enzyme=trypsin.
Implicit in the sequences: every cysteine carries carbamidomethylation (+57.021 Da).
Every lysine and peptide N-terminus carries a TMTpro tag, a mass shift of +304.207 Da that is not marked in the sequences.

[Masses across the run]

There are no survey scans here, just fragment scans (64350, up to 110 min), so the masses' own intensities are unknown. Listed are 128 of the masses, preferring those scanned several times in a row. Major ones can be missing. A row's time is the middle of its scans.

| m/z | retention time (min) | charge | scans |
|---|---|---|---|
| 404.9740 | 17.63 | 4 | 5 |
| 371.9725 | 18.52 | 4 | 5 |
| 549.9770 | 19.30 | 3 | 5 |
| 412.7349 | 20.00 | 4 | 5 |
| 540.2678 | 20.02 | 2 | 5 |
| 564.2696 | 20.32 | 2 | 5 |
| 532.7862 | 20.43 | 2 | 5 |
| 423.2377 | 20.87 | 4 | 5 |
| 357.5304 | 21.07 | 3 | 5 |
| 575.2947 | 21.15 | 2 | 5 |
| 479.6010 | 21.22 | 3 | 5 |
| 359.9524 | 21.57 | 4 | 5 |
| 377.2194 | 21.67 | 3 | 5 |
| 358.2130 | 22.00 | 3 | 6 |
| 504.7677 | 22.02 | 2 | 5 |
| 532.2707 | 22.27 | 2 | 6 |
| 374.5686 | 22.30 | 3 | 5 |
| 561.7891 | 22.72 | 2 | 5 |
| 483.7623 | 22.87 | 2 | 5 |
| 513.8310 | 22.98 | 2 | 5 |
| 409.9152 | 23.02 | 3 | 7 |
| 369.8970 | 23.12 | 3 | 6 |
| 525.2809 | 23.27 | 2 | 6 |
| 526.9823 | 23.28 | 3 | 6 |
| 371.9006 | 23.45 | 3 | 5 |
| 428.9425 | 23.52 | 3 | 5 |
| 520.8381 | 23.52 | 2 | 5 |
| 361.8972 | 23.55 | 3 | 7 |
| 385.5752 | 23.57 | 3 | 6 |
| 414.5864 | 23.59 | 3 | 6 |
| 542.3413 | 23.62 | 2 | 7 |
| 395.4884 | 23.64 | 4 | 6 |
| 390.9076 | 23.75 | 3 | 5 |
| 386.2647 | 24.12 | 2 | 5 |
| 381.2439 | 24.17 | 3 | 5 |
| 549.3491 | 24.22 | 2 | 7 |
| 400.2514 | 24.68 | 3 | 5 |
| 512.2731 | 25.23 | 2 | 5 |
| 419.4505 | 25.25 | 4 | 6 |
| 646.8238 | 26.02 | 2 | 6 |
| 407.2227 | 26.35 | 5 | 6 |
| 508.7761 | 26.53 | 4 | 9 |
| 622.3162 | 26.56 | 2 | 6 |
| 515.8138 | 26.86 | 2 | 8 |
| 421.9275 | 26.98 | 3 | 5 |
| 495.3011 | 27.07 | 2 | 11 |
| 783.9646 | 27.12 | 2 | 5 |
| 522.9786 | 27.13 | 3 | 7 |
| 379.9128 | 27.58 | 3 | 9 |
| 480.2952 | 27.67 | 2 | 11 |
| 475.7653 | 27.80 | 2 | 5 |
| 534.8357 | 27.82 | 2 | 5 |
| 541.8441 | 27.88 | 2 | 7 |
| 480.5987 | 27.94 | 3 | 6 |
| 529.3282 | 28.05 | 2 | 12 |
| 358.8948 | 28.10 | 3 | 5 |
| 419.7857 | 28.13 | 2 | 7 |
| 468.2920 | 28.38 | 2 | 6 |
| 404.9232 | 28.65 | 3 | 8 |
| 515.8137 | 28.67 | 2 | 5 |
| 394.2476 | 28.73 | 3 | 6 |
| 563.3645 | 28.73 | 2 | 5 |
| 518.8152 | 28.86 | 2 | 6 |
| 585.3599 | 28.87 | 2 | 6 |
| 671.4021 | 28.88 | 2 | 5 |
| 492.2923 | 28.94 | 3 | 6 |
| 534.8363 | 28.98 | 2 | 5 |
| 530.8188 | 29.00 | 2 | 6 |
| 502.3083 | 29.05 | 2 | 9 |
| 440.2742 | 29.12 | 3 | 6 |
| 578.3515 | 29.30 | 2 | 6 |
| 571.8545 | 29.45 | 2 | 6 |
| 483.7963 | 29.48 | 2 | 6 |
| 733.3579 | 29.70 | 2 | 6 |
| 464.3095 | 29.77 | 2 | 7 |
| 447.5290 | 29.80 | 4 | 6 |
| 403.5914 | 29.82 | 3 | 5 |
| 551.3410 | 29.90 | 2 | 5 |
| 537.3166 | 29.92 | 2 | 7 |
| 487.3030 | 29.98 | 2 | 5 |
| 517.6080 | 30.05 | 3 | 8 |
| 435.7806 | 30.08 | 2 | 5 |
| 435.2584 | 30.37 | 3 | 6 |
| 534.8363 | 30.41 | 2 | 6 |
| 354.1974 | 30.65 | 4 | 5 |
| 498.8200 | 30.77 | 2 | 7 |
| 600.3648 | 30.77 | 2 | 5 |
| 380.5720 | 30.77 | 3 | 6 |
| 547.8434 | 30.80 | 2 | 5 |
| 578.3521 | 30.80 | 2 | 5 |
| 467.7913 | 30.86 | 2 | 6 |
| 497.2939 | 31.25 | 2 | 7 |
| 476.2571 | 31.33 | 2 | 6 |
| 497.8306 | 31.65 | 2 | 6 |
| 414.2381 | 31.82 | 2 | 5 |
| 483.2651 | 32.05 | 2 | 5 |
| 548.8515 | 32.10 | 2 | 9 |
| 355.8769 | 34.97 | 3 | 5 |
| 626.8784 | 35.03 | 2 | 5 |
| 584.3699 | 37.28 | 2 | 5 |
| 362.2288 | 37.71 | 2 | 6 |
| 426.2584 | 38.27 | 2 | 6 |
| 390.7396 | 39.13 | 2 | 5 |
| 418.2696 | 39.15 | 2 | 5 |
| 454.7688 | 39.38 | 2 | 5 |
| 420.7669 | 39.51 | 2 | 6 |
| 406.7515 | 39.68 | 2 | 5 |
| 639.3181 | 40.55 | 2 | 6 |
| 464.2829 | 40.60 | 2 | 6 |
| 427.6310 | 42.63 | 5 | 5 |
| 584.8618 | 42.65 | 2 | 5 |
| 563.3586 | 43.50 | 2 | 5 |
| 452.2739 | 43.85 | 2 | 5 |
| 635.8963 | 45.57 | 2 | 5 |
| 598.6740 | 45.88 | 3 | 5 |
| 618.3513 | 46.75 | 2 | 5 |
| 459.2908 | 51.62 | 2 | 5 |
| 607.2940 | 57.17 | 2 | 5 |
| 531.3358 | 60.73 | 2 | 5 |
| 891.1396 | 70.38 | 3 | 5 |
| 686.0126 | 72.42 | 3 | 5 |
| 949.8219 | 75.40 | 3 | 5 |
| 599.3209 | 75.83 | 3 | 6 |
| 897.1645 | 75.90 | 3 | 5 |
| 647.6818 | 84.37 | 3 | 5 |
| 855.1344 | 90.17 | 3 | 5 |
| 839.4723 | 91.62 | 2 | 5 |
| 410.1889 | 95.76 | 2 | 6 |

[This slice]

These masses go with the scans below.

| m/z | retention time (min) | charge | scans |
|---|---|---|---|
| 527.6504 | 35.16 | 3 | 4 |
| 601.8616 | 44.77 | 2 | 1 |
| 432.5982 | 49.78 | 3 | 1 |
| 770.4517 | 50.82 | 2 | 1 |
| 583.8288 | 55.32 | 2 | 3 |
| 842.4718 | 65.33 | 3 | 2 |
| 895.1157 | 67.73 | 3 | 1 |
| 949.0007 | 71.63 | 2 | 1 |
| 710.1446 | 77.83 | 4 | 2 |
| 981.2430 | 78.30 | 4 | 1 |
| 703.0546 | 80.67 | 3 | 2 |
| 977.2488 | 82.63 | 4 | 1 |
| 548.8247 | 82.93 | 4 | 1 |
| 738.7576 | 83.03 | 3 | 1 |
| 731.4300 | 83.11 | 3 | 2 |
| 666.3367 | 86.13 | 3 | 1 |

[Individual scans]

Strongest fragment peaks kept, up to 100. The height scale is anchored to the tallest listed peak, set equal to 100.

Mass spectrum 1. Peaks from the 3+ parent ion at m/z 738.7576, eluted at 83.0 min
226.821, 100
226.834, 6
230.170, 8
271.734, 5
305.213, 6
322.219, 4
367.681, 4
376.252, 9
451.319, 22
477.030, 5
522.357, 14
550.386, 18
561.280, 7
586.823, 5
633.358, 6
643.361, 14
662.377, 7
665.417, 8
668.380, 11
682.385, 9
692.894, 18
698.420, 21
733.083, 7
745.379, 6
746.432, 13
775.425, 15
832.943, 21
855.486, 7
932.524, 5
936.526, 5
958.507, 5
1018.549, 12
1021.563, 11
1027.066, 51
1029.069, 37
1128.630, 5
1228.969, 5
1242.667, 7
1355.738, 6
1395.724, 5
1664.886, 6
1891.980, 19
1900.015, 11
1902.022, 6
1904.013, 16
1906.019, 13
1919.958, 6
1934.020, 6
Assignment: AEGALLINAVGVDDVK + a sodium ion in place of a proton (+21.982 Da) (site open) 90%
Peak annotations: [(451.319, "y(1)"), (550.386, "y(2)"), (746.432, "b(5)"), (376.252, "b(1)"), (665.417, "y(3)"), (733.083, "parent-NH3+++"), (1242.667, "y(9)"), (855.486, "y(14)++"), (633.358, "b(4)"), (305.213, "tag ion"), (1355.738, "y(10)"), (1664.886, "b(14)"), (1128.630, "y(8)"), (958.507, "y(6)")]

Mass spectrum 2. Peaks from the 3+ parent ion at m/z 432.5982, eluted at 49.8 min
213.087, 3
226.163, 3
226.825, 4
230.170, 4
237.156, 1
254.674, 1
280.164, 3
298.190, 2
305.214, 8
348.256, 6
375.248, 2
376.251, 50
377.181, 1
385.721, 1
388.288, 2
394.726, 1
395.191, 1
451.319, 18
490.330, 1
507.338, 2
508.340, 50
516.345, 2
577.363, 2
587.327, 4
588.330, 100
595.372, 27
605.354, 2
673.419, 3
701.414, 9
Assignment: APDLSGK 99%
Peak annotations: [(588.330, "b(3)"), (508.340, "y(2)"), (376.251, "b(1)"), (595.372, "y(3)"), (451.319, "y(1)"), (701.414, "b(4)"), (305.214, "tag ion"), (348.256, "a(1)"), (213.087, "int. PD"), (673.419, "a(4)"), (226.163, "y(1)++"), (577.363, "y(3)-H2O"), (298.190, "y(3)++"), (254.674, "y(2)++"), (490.330, "y(2)-H2O")]

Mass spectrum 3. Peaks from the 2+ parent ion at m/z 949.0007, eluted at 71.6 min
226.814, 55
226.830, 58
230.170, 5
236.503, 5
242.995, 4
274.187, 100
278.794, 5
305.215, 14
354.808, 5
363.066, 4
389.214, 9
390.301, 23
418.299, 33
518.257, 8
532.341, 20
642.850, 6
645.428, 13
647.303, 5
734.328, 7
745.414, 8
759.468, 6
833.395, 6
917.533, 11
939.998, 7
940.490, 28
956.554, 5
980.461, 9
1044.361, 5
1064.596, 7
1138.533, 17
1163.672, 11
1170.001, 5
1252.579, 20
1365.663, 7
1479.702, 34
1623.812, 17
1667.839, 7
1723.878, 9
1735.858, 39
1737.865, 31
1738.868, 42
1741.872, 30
Assignment: INLNGTFVSEEDVR 99%
Peak annotations: [(274.187, "y(2)"), (1479.702, "y(13)"), (418.299, "b(1)"), (940.490, "parent-NH3++"), (390.301, "a(1)"), (1252.579, "y(11)"), (532.341, "b(2)"), (1138.533, "y(10)"), (1623.812, "b(12)"), (305.215, "tag ion"), (645.428, "b(3)"), (917.533, "b(6)"), (1163.672, "b(8)"), (980.461, "y(8)"), (389.214, "y(3)"), (518.257, "y(4)"), (1064.596, "b(7)"), (1365.663, "y(12)"), (939.998, "parent-H2O++"), (734.328, "y(6)"), (833.395, "y(7)"), (759.468, "b(4)"), (647.303, "y(5)")]

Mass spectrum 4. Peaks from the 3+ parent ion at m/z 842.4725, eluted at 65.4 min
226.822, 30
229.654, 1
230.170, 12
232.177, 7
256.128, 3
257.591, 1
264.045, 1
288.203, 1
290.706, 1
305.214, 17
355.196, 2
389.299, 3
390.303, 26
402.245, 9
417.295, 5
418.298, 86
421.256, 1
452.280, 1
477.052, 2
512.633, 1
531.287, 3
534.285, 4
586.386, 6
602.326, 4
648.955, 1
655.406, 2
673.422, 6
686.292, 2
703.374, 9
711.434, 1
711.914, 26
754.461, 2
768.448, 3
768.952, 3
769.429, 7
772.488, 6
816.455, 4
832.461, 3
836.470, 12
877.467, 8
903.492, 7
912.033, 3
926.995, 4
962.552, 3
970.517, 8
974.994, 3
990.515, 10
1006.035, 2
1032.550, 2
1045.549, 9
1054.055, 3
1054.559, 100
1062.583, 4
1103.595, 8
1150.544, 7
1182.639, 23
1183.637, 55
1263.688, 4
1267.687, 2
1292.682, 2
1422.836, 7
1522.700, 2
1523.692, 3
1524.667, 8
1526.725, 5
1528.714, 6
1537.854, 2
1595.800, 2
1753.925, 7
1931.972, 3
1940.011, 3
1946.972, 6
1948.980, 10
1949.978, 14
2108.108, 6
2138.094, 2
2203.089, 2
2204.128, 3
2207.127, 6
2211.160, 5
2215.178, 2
Assignment: LPASVSEDKSSLTAENLR 99%
Peak annotations: [(1054.559, "y(17)++"), (418.298, "b(1)"), (711.914, "y(10)++"), (390.303, "a(1)"), (305.214, "tag ion"), (836.470, "parent-H2O+++"), (990.515, "y(9)"), (402.245, "y(3)"), (703.374, "y(6)"), (1045.549, "y(17)-H2O++"), (877.467, "y(13)++"), (1103.595, "b(8)"), (970.517, "y(15)++"), (769.429, "y(11)++"), (903.492, "y(8)"), (1753.925, "y(13)"), (1422.836, "y(10)"), (673.422, "b(4)"), (2108.108, "y(17)"), (772.488, "b(5)"), (586.386, "b(3)"), (816.455, "y(7)"), (926.995, "y(14)++"), (602.326, "y(5)"), (1062.583, "b(15)++"), (768.952, "b(9)++ 13C"), (768.448, "b(9)++"), (912.033, "b(12)++"), (531.287, "y(4)"), (256.128, "int. PAS"), (1940.011, "y(15)"), (962.552, "b(13)++"), (1006.035, "y(16)++"), (1537.854, "y(11)"), (355.196, "int. PASV"), (655.406, "b(4)-H2O"), (288.203, "y(2)")]

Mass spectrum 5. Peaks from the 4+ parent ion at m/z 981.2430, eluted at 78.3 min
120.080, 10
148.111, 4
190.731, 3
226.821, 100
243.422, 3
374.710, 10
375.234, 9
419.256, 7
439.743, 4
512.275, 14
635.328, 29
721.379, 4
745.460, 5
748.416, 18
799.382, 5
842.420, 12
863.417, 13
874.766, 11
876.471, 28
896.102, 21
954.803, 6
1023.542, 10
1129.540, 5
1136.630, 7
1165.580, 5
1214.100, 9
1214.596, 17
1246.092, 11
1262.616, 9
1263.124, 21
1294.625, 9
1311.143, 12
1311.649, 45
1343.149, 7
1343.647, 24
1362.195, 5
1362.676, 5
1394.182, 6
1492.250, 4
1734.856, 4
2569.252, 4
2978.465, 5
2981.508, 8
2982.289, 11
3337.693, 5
Assignment: NSEIQFLTPPPHSYYEM(ox)IPERVPGVTEDISR 90%
Peak annotations: [(635.328, "b(3)"), (876.471, "b(5)"), (1263.124, "y(22)-CH4SO++ 13C"), (748.416, "b(4)"), (1214.596, "y(21)-CH4SO++ 13C"), (863.417, "y(22)+++"), (1311.143, "y(23)-CH4SO++"), (1246.092, "y(21)++"), (1023.542, "b(6)"), (120.080, "F immonium"), (1262.616, "y(22)-CH4SO++"), (1214.100, "y(21)-CH4SO++"), (1294.625, "y(22)++"), (375.234, "y(3)"), (1136.630, "b(7)"), (1343.149, "y(23)++"), (419.256, "b(1)")]

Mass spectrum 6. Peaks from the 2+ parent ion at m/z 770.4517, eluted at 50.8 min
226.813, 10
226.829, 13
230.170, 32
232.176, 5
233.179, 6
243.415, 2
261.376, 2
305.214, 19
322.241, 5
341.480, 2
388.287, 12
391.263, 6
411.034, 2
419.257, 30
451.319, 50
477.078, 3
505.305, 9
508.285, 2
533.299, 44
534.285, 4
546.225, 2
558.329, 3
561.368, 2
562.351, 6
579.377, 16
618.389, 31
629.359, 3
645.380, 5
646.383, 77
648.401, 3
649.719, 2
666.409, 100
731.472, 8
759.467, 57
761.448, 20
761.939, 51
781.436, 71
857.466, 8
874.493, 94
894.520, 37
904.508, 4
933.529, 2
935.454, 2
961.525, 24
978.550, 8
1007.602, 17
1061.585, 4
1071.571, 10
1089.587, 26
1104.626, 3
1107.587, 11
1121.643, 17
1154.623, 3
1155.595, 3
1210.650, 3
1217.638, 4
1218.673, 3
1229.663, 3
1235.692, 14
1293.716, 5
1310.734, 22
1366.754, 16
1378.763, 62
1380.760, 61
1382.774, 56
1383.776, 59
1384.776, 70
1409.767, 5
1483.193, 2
Assignment: NNLIDSQK 99%
Peak annotations: [(666.409, "y(3)"), (874.493, "b(5)"), (646.383, "b(3)"), (781.436, "y(4)"), (759.467, "b(4)"), (761.939, "parent-NH3++"), (451.319, "y(1)"), (533.299, "b(2)"), (894.520, "y(5)"), (618.389, "a(3)"), (419.257, "b(1)"), (1089.587, "b(7)"), (961.525, "b(6)"), (761.448, "parent-H2O++"), (305.214, "tag ion"), (1007.602, "y(6)"), (1121.643, "y(7)"), (579.377, "y(2)"), (1071.571, "b(7)-H2O"), (505.305, "a(2)"), (857.466, "b(5)-NH3"), (731.472, "a(4)"), (562.351, "y(2)-NH3"), (391.263, "a(1)"), (1061.585, "a(7)"), (1104.626, "y(7)-NH3"), (629.359, "b(3)-NH3"), (648.401, "y(3)-H2O"), (561.368, "y(2)-H2O"), (933.529, "a(6)")]

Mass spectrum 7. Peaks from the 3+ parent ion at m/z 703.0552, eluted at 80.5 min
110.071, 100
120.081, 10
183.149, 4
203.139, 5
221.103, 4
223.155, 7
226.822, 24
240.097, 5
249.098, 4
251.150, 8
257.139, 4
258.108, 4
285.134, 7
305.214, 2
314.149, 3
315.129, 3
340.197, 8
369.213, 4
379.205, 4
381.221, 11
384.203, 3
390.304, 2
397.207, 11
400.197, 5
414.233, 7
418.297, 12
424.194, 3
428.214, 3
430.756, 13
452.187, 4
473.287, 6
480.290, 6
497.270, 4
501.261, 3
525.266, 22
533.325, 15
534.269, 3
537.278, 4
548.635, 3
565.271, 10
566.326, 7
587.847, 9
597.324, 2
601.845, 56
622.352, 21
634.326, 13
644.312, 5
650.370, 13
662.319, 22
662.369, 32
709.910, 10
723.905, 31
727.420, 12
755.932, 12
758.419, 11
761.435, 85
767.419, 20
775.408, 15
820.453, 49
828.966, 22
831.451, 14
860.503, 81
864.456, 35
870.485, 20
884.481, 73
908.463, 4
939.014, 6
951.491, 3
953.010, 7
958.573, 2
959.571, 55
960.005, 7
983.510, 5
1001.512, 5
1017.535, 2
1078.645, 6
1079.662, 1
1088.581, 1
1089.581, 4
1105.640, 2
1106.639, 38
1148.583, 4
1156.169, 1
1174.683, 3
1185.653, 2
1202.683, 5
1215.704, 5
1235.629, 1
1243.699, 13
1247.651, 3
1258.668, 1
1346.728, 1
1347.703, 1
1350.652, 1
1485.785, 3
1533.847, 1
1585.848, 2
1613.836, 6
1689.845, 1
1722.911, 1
Assignment: IDEVVVFHPLGEQHIA 99%
Peak annotations: [(110.071, "H immonium"), (761.435, "b(4)"), (860.503, "b(5)"), (884.481, "b(13)++"), (959.571, "b(6)"), (820.453, "b(12)++"), (1106.639, "b(7)"), (864.456, "y(8)"), (662.369, "b(3)"), (525.266, "int. PLGEQ"), (622.352, "b(8)++"), (533.325, "b(2)"), (1243.699, "b(8)"), (755.932, "b(11)++"), (727.420, "b(10)++"), (418.297, "b(1)"), (397.207, "int. PLGE"), (120.081, "F immonium"), (340.197, "y(3)"), (251.150, "int. HI"), (223.155, "int. HI-CO"), (953.010, "b(14)++"), (285.134, "int. FH"), (1078.645, "a(7)"), (1001.512, "y(9)"), (1215.704, "a(8)"), (203.139, "y(2)"), (240.097, "int. EQ-H2O"), (983.510, "y(9)-H2O"), (258.108, "int. EQ"), (1148.583, "y(10)"), (452.187, "int. GEQH"), (379.205, "int. QHI"), (257.139, "int. FH-CO"), (315.129, "int. GEQ"), (384.203, "y(7)++"), (428.214, "int. LGEQ"), (501.261, "y(9)++"), (1247.651, "y(11)"), (390.304, "a(1)"), (305.214, "tag ion"), (1346.728, "y(12)"), (1689.845, "y(15)")]

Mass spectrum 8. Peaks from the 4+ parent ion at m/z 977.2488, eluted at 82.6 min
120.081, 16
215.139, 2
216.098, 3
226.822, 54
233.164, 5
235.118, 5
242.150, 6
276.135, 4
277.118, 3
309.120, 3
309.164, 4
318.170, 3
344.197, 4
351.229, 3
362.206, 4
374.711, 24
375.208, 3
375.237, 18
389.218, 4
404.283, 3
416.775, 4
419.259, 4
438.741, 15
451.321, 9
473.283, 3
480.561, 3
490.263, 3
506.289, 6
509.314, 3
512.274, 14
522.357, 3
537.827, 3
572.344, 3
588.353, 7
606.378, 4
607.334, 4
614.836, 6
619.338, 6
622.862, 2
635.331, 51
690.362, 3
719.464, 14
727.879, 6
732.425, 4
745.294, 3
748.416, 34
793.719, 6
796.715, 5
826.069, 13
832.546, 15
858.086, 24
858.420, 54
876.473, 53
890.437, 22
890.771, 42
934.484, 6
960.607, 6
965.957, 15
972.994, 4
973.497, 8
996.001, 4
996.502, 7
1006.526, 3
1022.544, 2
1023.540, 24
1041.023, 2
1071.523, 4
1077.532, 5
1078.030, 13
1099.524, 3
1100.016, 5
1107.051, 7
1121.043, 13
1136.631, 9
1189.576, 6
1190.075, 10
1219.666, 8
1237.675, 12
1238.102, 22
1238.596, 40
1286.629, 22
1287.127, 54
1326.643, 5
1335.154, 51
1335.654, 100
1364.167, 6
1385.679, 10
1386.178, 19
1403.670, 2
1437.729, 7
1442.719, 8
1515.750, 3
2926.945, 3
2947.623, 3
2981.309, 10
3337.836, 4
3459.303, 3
Relative to scan 5, this peptide measures about 15.98 Da lighter. The peaks in common include that scan's b(1), b(3), b(4), b(5), b(6), b(7) and y(3). Shifted by that mass, divided by the ion's charge: that scan's y(21)++ to 1238.102, y(22)++ to 1286.629, y(22)+++ to 858.086, y(23)++ to 1335.154.
Assignment: NSEIQFLTPPPHSYYEMIPERVPGVTEDISR 99%
Peak annotations: [(1335.654, "y(23)++ 13C"), (858.420, "y(22)+++ 13C"), (1287.127, "y(22)++ 13C"), (876.473, "b(5)"), (635.331, "b(3)"), (1335.154, "y(23)++"), (890.771, "y(23)+++ 13C"), (1238.596, "y(21)++ 13C"), (748.416, "b(4)"), (858.086, "y(22)+++"), (1023.540, "b(6)"), (1238.102, "y(21)++"), (1286.629, "y(22)++"), (890.437, "y(23)+++"), (1386.178, "y(24)++ 13C"), (375.237, "y(3)"), (120.081, "F immonium"), (1121.043, "y(19)++"), (1078.030, "y(18)++ 13C"), (1237.675, "b(8)"), (1190.075, "y(20)++ 13C"), (1385.679, "y(24)++"), (1136.631, "b(7)"), (973.497, "y(9)"), (1219.666, "b(8)-H2O"), (996.502, "y(17)++ 13C"), (1437.729, "y(13)-NH3"), (242.150, "int. IQ"), (1189.576, "y(20)++"), (506.289, "b(2)"), (614.836, "y(11)++"), (727.879, "y(13)++"), (1326.643, "y(23)-NH3++"), (1077.532, "y(18)++"), (235.118, "int. PH"), (972.994, "parent-NH3++++"), (389.218, "int. IQF"), (607.334, "a(3)"), (996.001, "y(17)++"), (419.259, "b(1)"), (344.197, "int. FLT-H2O"), (362.206, "int. FLT"), (276.135, "int. QF"), (490.263, "y(4)"), (1006.526, "b(6)-NH3"), (215.139, "int. LT")]

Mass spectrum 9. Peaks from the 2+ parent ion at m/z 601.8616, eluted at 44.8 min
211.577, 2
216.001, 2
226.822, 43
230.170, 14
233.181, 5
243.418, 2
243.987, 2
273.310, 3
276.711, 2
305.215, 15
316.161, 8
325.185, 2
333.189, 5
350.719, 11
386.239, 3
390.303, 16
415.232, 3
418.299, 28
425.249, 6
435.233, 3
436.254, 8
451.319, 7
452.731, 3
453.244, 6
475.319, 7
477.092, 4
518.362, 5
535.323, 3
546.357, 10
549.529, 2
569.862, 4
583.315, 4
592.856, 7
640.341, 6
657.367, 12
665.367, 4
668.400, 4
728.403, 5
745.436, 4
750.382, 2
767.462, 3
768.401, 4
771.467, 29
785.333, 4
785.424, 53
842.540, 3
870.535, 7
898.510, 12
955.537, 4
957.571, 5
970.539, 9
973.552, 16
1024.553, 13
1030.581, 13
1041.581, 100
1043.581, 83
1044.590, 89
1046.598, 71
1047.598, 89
Assignment: IGAGPAVSAR 99%
Peak annotations: [(785.424, "y(9)"), (771.467, "b(6)"), (418.299, "b(1)"), (390.303, "a(1)"), (305.215, "tag ion"), (657.367, "y(7)"), (546.357, "b(3)"), (316.161, "y(3)-NH3"), (475.319, "b(2)"), (592.856, "parent-H2O++"), (870.535, "b(7)"), (640.341, "y(7)-NH3"), (728.403, "y(8)"), (333.189, "y(3)"), (957.571, "b(8)"), (518.362, "a(3)"), (768.401, "y(9)-NH3"), (583.315, "y(6)-NH3"), (415.232, "y(4)-NH3"), (842.540, "a(7)"), (325.185, "int. GPAV")]

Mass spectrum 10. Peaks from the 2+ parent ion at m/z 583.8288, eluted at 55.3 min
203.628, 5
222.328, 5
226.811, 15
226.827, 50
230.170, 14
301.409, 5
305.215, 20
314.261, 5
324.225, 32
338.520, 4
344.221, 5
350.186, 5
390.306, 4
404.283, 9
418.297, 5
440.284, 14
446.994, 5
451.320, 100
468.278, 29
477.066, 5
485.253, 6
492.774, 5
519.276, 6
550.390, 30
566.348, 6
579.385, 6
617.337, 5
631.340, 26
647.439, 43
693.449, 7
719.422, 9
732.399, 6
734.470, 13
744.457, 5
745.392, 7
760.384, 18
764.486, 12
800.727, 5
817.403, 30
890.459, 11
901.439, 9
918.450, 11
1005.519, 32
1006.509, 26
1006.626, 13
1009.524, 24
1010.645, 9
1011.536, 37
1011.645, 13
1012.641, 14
Assignment: no peptide assigned

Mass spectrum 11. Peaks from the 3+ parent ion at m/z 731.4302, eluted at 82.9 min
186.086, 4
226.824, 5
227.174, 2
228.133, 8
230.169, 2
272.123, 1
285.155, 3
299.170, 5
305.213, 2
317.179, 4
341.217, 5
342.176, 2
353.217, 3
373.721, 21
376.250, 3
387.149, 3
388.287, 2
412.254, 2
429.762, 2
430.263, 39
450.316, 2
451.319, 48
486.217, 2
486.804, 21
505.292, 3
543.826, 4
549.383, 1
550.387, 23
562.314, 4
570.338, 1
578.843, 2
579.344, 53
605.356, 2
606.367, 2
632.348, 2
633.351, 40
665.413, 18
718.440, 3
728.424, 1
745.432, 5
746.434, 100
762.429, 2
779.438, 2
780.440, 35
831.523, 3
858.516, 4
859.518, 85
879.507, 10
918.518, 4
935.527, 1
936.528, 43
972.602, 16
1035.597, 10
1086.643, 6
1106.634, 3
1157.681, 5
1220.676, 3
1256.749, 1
Compared with scan 1, this peptide measures about 21.98 Da lighter. The peaks in common include that scan's b(1), b(4), b(5), y(1), y(2) and y(3). Shifted by that mass: scan 1's y(6) to 936.528, y(8) to 1106.634, y(9) to 1220.676.
Assignment: AEGALLINAVGVDDVK 99%
Peak annotations: [(746.434, "b(5)"), (859.518, "b(6)"), (451.319, "y(1)"), (936.528, "y(6)"), (633.351, "b(4)"), (780.440, "y(4)"), (550.387, "y(2)"), (665.413, "y(3)"), (972.602, "b(7)"), (879.507, "y(5)"), (1035.597, "y(7)"), (228.133, "int. IN"), (1086.643, "b(8)"), (1157.681, "b(9)"), (299.170, "int. INA"), (341.217, "int. LIN"), (562.314, "b(3)"), (186.086, "int. NA"), (918.518, "y(6)-H2O"), (718.440, "a(5)"), (505.292, "b(2)"), (1220.676, "y(9)"), (831.523, "a(6)"), (285.155, "int. NAV"), (376.250, "b(1)"), (387.149, "int. GVDD"), (1106.634, "y(8)"), (305.213, "tag ion"), (227.174, "int. LL"), (605.356, "a(4)"), (342.176, "int. NAVG"), (762.429, "y(4)-H2O"), (412.254, "int. LINA"), (272.123, "int. GVD"), (1256.749, "b(10)"), (728.424, "b(5)-H2O")]

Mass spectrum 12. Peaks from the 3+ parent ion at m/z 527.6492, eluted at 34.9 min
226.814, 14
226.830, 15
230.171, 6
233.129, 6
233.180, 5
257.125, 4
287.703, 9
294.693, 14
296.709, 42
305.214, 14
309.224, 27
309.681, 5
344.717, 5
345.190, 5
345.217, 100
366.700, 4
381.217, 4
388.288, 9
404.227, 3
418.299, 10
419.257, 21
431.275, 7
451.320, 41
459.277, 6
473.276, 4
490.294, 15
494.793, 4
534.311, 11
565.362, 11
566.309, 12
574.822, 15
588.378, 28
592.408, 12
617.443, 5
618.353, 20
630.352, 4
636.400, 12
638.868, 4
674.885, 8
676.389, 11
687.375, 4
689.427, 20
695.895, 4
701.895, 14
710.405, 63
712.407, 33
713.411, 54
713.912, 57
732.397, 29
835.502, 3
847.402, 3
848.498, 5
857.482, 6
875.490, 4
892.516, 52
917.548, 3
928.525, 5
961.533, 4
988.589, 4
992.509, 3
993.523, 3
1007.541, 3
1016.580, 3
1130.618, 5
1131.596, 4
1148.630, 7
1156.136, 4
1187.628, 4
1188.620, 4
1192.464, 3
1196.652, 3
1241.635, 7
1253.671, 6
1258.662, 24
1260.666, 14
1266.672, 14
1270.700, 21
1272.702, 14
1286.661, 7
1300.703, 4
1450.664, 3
Assignment: IRN(deam)GQAANK 99%
Peak annotations: [(345.217, "b(3)++"), (892.516, "y(6)"), (451.320, "y(1)"), (689.427, "b(3)"), (305.214, "tag ion"), (636.400, "y(3)"), (565.362, "y(2)"), (418.299, "b(1)"), (287.703, "b(2)++"), (857.482, "b(5)-NH3"), (1130.618, "b(8)"), (928.525, "b(6)-NH3"), (473.276, "b(6)++"), (988.589, "a(7)"), (875.490, "y(6)-NH3"), (257.125, "int. GQA"), (1007.541, "y(7)"), (835.502, "y(5)"), (1016.580, "b(7)")]

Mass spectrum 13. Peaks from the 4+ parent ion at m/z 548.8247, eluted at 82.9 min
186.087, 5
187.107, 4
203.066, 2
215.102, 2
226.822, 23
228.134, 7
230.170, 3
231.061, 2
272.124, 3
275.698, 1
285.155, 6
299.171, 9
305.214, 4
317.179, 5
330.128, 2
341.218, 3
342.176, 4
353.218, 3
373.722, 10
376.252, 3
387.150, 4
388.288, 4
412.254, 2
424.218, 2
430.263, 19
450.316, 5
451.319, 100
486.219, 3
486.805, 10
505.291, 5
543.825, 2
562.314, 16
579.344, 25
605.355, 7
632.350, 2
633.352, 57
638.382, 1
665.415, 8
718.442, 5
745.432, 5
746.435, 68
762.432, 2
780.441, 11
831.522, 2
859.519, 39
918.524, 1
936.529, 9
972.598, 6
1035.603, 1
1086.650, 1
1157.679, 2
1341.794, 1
The same neutral mass as scan 11, at another charge and at about the same time. The peaks in common include scan 11's b(7), b(8), b(9), y(1), y(3), y(4), y(6) and y(7).
Assignment: AEGALLINAVGVDDVK 99%
Peak annotations: [(451.319, "y(1)"), (746.435, "b(5)"), (633.352, "b(4)"), (859.519, "b(6)"), (562.314, "b(3)"), (780.441, "y(4)"), (299.171, "int. INA"), (936.529, "y(6)"), (665.415, "y(3)"), (228.134, "int. IN"), (605.355, "a(4)"), (972.598, "b(7)"), (285.155, "int. NAV"), (186.087, "int. NA"), (718.442, "a(5)"), (505.291, "b(2)"), (187.107, "int. VD-CO"), (342.176, "int. NAVG"), (305.214, "tag ion"), (387.150, "int. GVDD"), (376.252, "b(1)"), (341.218, "int. LIN"), (272.124, "int. GVD"), (330.128, "int. VDD"), (231.061, "int. DD"), (412.254, "int. LINA"), (762.432, "y(4)-H2O"), (203.066, "int. DD-CO"), (1157.679, "b(9)"), (831.522, "a(6)"), (215.102, "int. VD"), (1035.603, "y(7)"), (275.698, "y(2)++"), (918.524, "y(6)-H2O"), (1086.650, "b(8)")]

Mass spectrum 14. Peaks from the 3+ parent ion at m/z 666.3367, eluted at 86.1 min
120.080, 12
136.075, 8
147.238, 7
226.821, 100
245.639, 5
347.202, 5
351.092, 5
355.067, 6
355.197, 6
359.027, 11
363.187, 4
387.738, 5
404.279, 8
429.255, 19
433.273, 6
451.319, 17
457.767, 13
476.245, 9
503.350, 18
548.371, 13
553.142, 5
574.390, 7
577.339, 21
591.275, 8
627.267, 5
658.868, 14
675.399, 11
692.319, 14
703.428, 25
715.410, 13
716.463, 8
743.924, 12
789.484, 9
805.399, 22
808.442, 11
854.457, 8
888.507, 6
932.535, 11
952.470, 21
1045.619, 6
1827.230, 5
Assignment: unidentified

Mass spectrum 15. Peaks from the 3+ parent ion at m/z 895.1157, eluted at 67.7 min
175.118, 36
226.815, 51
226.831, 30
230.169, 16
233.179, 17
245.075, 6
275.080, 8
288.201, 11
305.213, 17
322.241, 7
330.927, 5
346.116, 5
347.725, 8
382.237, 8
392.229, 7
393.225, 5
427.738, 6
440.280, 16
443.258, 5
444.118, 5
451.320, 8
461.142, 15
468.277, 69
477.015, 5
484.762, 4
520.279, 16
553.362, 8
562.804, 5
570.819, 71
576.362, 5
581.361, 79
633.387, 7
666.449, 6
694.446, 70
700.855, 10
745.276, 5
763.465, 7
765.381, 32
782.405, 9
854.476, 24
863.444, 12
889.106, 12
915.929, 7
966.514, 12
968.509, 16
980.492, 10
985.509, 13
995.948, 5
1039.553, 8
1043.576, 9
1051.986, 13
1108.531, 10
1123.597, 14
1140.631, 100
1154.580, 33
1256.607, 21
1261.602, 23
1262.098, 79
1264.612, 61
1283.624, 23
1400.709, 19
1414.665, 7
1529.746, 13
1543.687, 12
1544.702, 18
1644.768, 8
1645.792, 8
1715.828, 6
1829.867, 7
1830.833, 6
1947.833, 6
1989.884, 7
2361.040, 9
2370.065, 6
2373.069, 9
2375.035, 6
Assignment: YLLCNADEMEPGTYKDR 99%
Peak annotations: [(1140.631, "y(7)"), (581.361, "b(2)"), (570.819, "y(7)++"), (694.446, "b(3)"), (468.277, "b(1)"), (175.118, "y(1)"), (1154.580, "b(7)"), (765.381, "y(10)++"), (854.476, "b(4)"), (1283.624, "b(8)"), (1400.709, "y(9)"), (1544.702, "b(10) 13C"), (305.213, "tag ion"), (440.280, "a(1)"), (968.509, "b(5)"), (461.142, "int. CNAD"), (1123.597, "y(7)-NH3"), (1529.746, "y(10)"), (1051.986, "y(15)++"), (1543.687, "b(10)"), (966.514, "int. PGTYKD"), (889.106, "parent-H2O+++"), (1108.531, "y(16)++"), (700.855, "y(9)++"), (1043.576, "y(6)"), (1039.553, "b(6)"), (1644.768, "y(11)"), (553.362, "a(2)"), (275.080, "int. CN"), (1829.867, "y(13)"), (1989.884, "y(14)"), (1414.665, "b(9)"), (245.075, "int. DE"), (1715.828, "y(12)"), (666.449, "a(3)"), (346.116, "int. CNA"), (443.258, "y(4)++")]

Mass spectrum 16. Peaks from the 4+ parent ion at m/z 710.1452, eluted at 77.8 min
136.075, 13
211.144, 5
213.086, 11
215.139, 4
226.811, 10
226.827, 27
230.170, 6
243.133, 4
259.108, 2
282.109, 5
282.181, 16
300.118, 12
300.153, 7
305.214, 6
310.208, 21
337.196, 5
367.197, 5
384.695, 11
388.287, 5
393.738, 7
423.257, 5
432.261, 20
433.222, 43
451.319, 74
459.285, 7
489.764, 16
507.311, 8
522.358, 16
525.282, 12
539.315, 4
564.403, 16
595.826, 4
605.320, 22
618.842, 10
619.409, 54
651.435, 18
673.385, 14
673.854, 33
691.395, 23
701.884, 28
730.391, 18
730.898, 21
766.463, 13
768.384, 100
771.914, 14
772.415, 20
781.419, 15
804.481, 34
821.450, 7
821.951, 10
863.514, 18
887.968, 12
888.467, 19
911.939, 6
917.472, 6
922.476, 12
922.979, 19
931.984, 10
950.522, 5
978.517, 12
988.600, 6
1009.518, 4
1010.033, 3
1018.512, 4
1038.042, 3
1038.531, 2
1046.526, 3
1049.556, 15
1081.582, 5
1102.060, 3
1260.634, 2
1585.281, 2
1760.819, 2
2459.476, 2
Assignment: SFIVENSHQITVDSLPDSIK 99%
Peak annotations: [(451.319, "y(1)"), (673.854, "b(9)++"), (730.898, "b(10)++ 13C"), (432.261, "y(5)++"), (772.415, "b(11)-H2O++ 13C"), (888.467, "b(13)++ 13C"), (922.979, "b(14)-H2O++ 13C"), (730.391, "b(10)++"), (651.435, "y(3)"), (863.514, "y(5)"), (564.403, "y(2)"), (771.914, "b(11)-H2O++"), (766.463, "y(4)"), (300.118, "int. PDS"), (922.476, "b(14)-H2O++"), (887.968, "b(13)++"), (821.951, "b(12)-H2O++ 13C"), (821.450, "b(12)-H2O++"), (305.214, "tag ion"), (1081.582, "b(7)"), (282.109, "int. PDS-H2O"), (423.257, "y(5)-H2O++"), (539.315, "b(2)")]

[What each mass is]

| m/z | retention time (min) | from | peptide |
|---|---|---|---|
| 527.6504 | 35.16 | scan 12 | IRN(deam)GQAANK |
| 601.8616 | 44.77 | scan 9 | IGAGPAVSAR |
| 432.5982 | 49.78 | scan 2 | APDLSGK |
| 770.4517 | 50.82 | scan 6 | NNLIDSQK |
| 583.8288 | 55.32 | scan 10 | unknown |
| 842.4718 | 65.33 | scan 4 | LPASVSEDKSSLTAENLR |
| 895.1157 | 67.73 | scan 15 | YLLCNADEMEPGTYKDR |
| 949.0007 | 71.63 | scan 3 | INLNGTFVSEEDVR |
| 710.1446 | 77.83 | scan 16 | SFIVENSHQITVDSLPDSIK |
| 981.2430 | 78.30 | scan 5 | NSEIQFLTPPPHSYYEM(ox)IPERVPGVTEDISR |
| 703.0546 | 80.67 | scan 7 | IDEVVVFHPLGEQHIA |
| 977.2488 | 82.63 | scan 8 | NSEIQFLTPPPHSYYEMIPERVPGVTEDISR |
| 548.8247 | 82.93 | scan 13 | AEGALLINAVGVDDVK |
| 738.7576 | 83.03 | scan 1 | AEGALLINAVGVDDVK plus a sodium ion in place of a proton (+21.982 Da), site not determined |
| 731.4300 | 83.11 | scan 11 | AEGALLINAVGVDDVK |
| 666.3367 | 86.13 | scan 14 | unknown |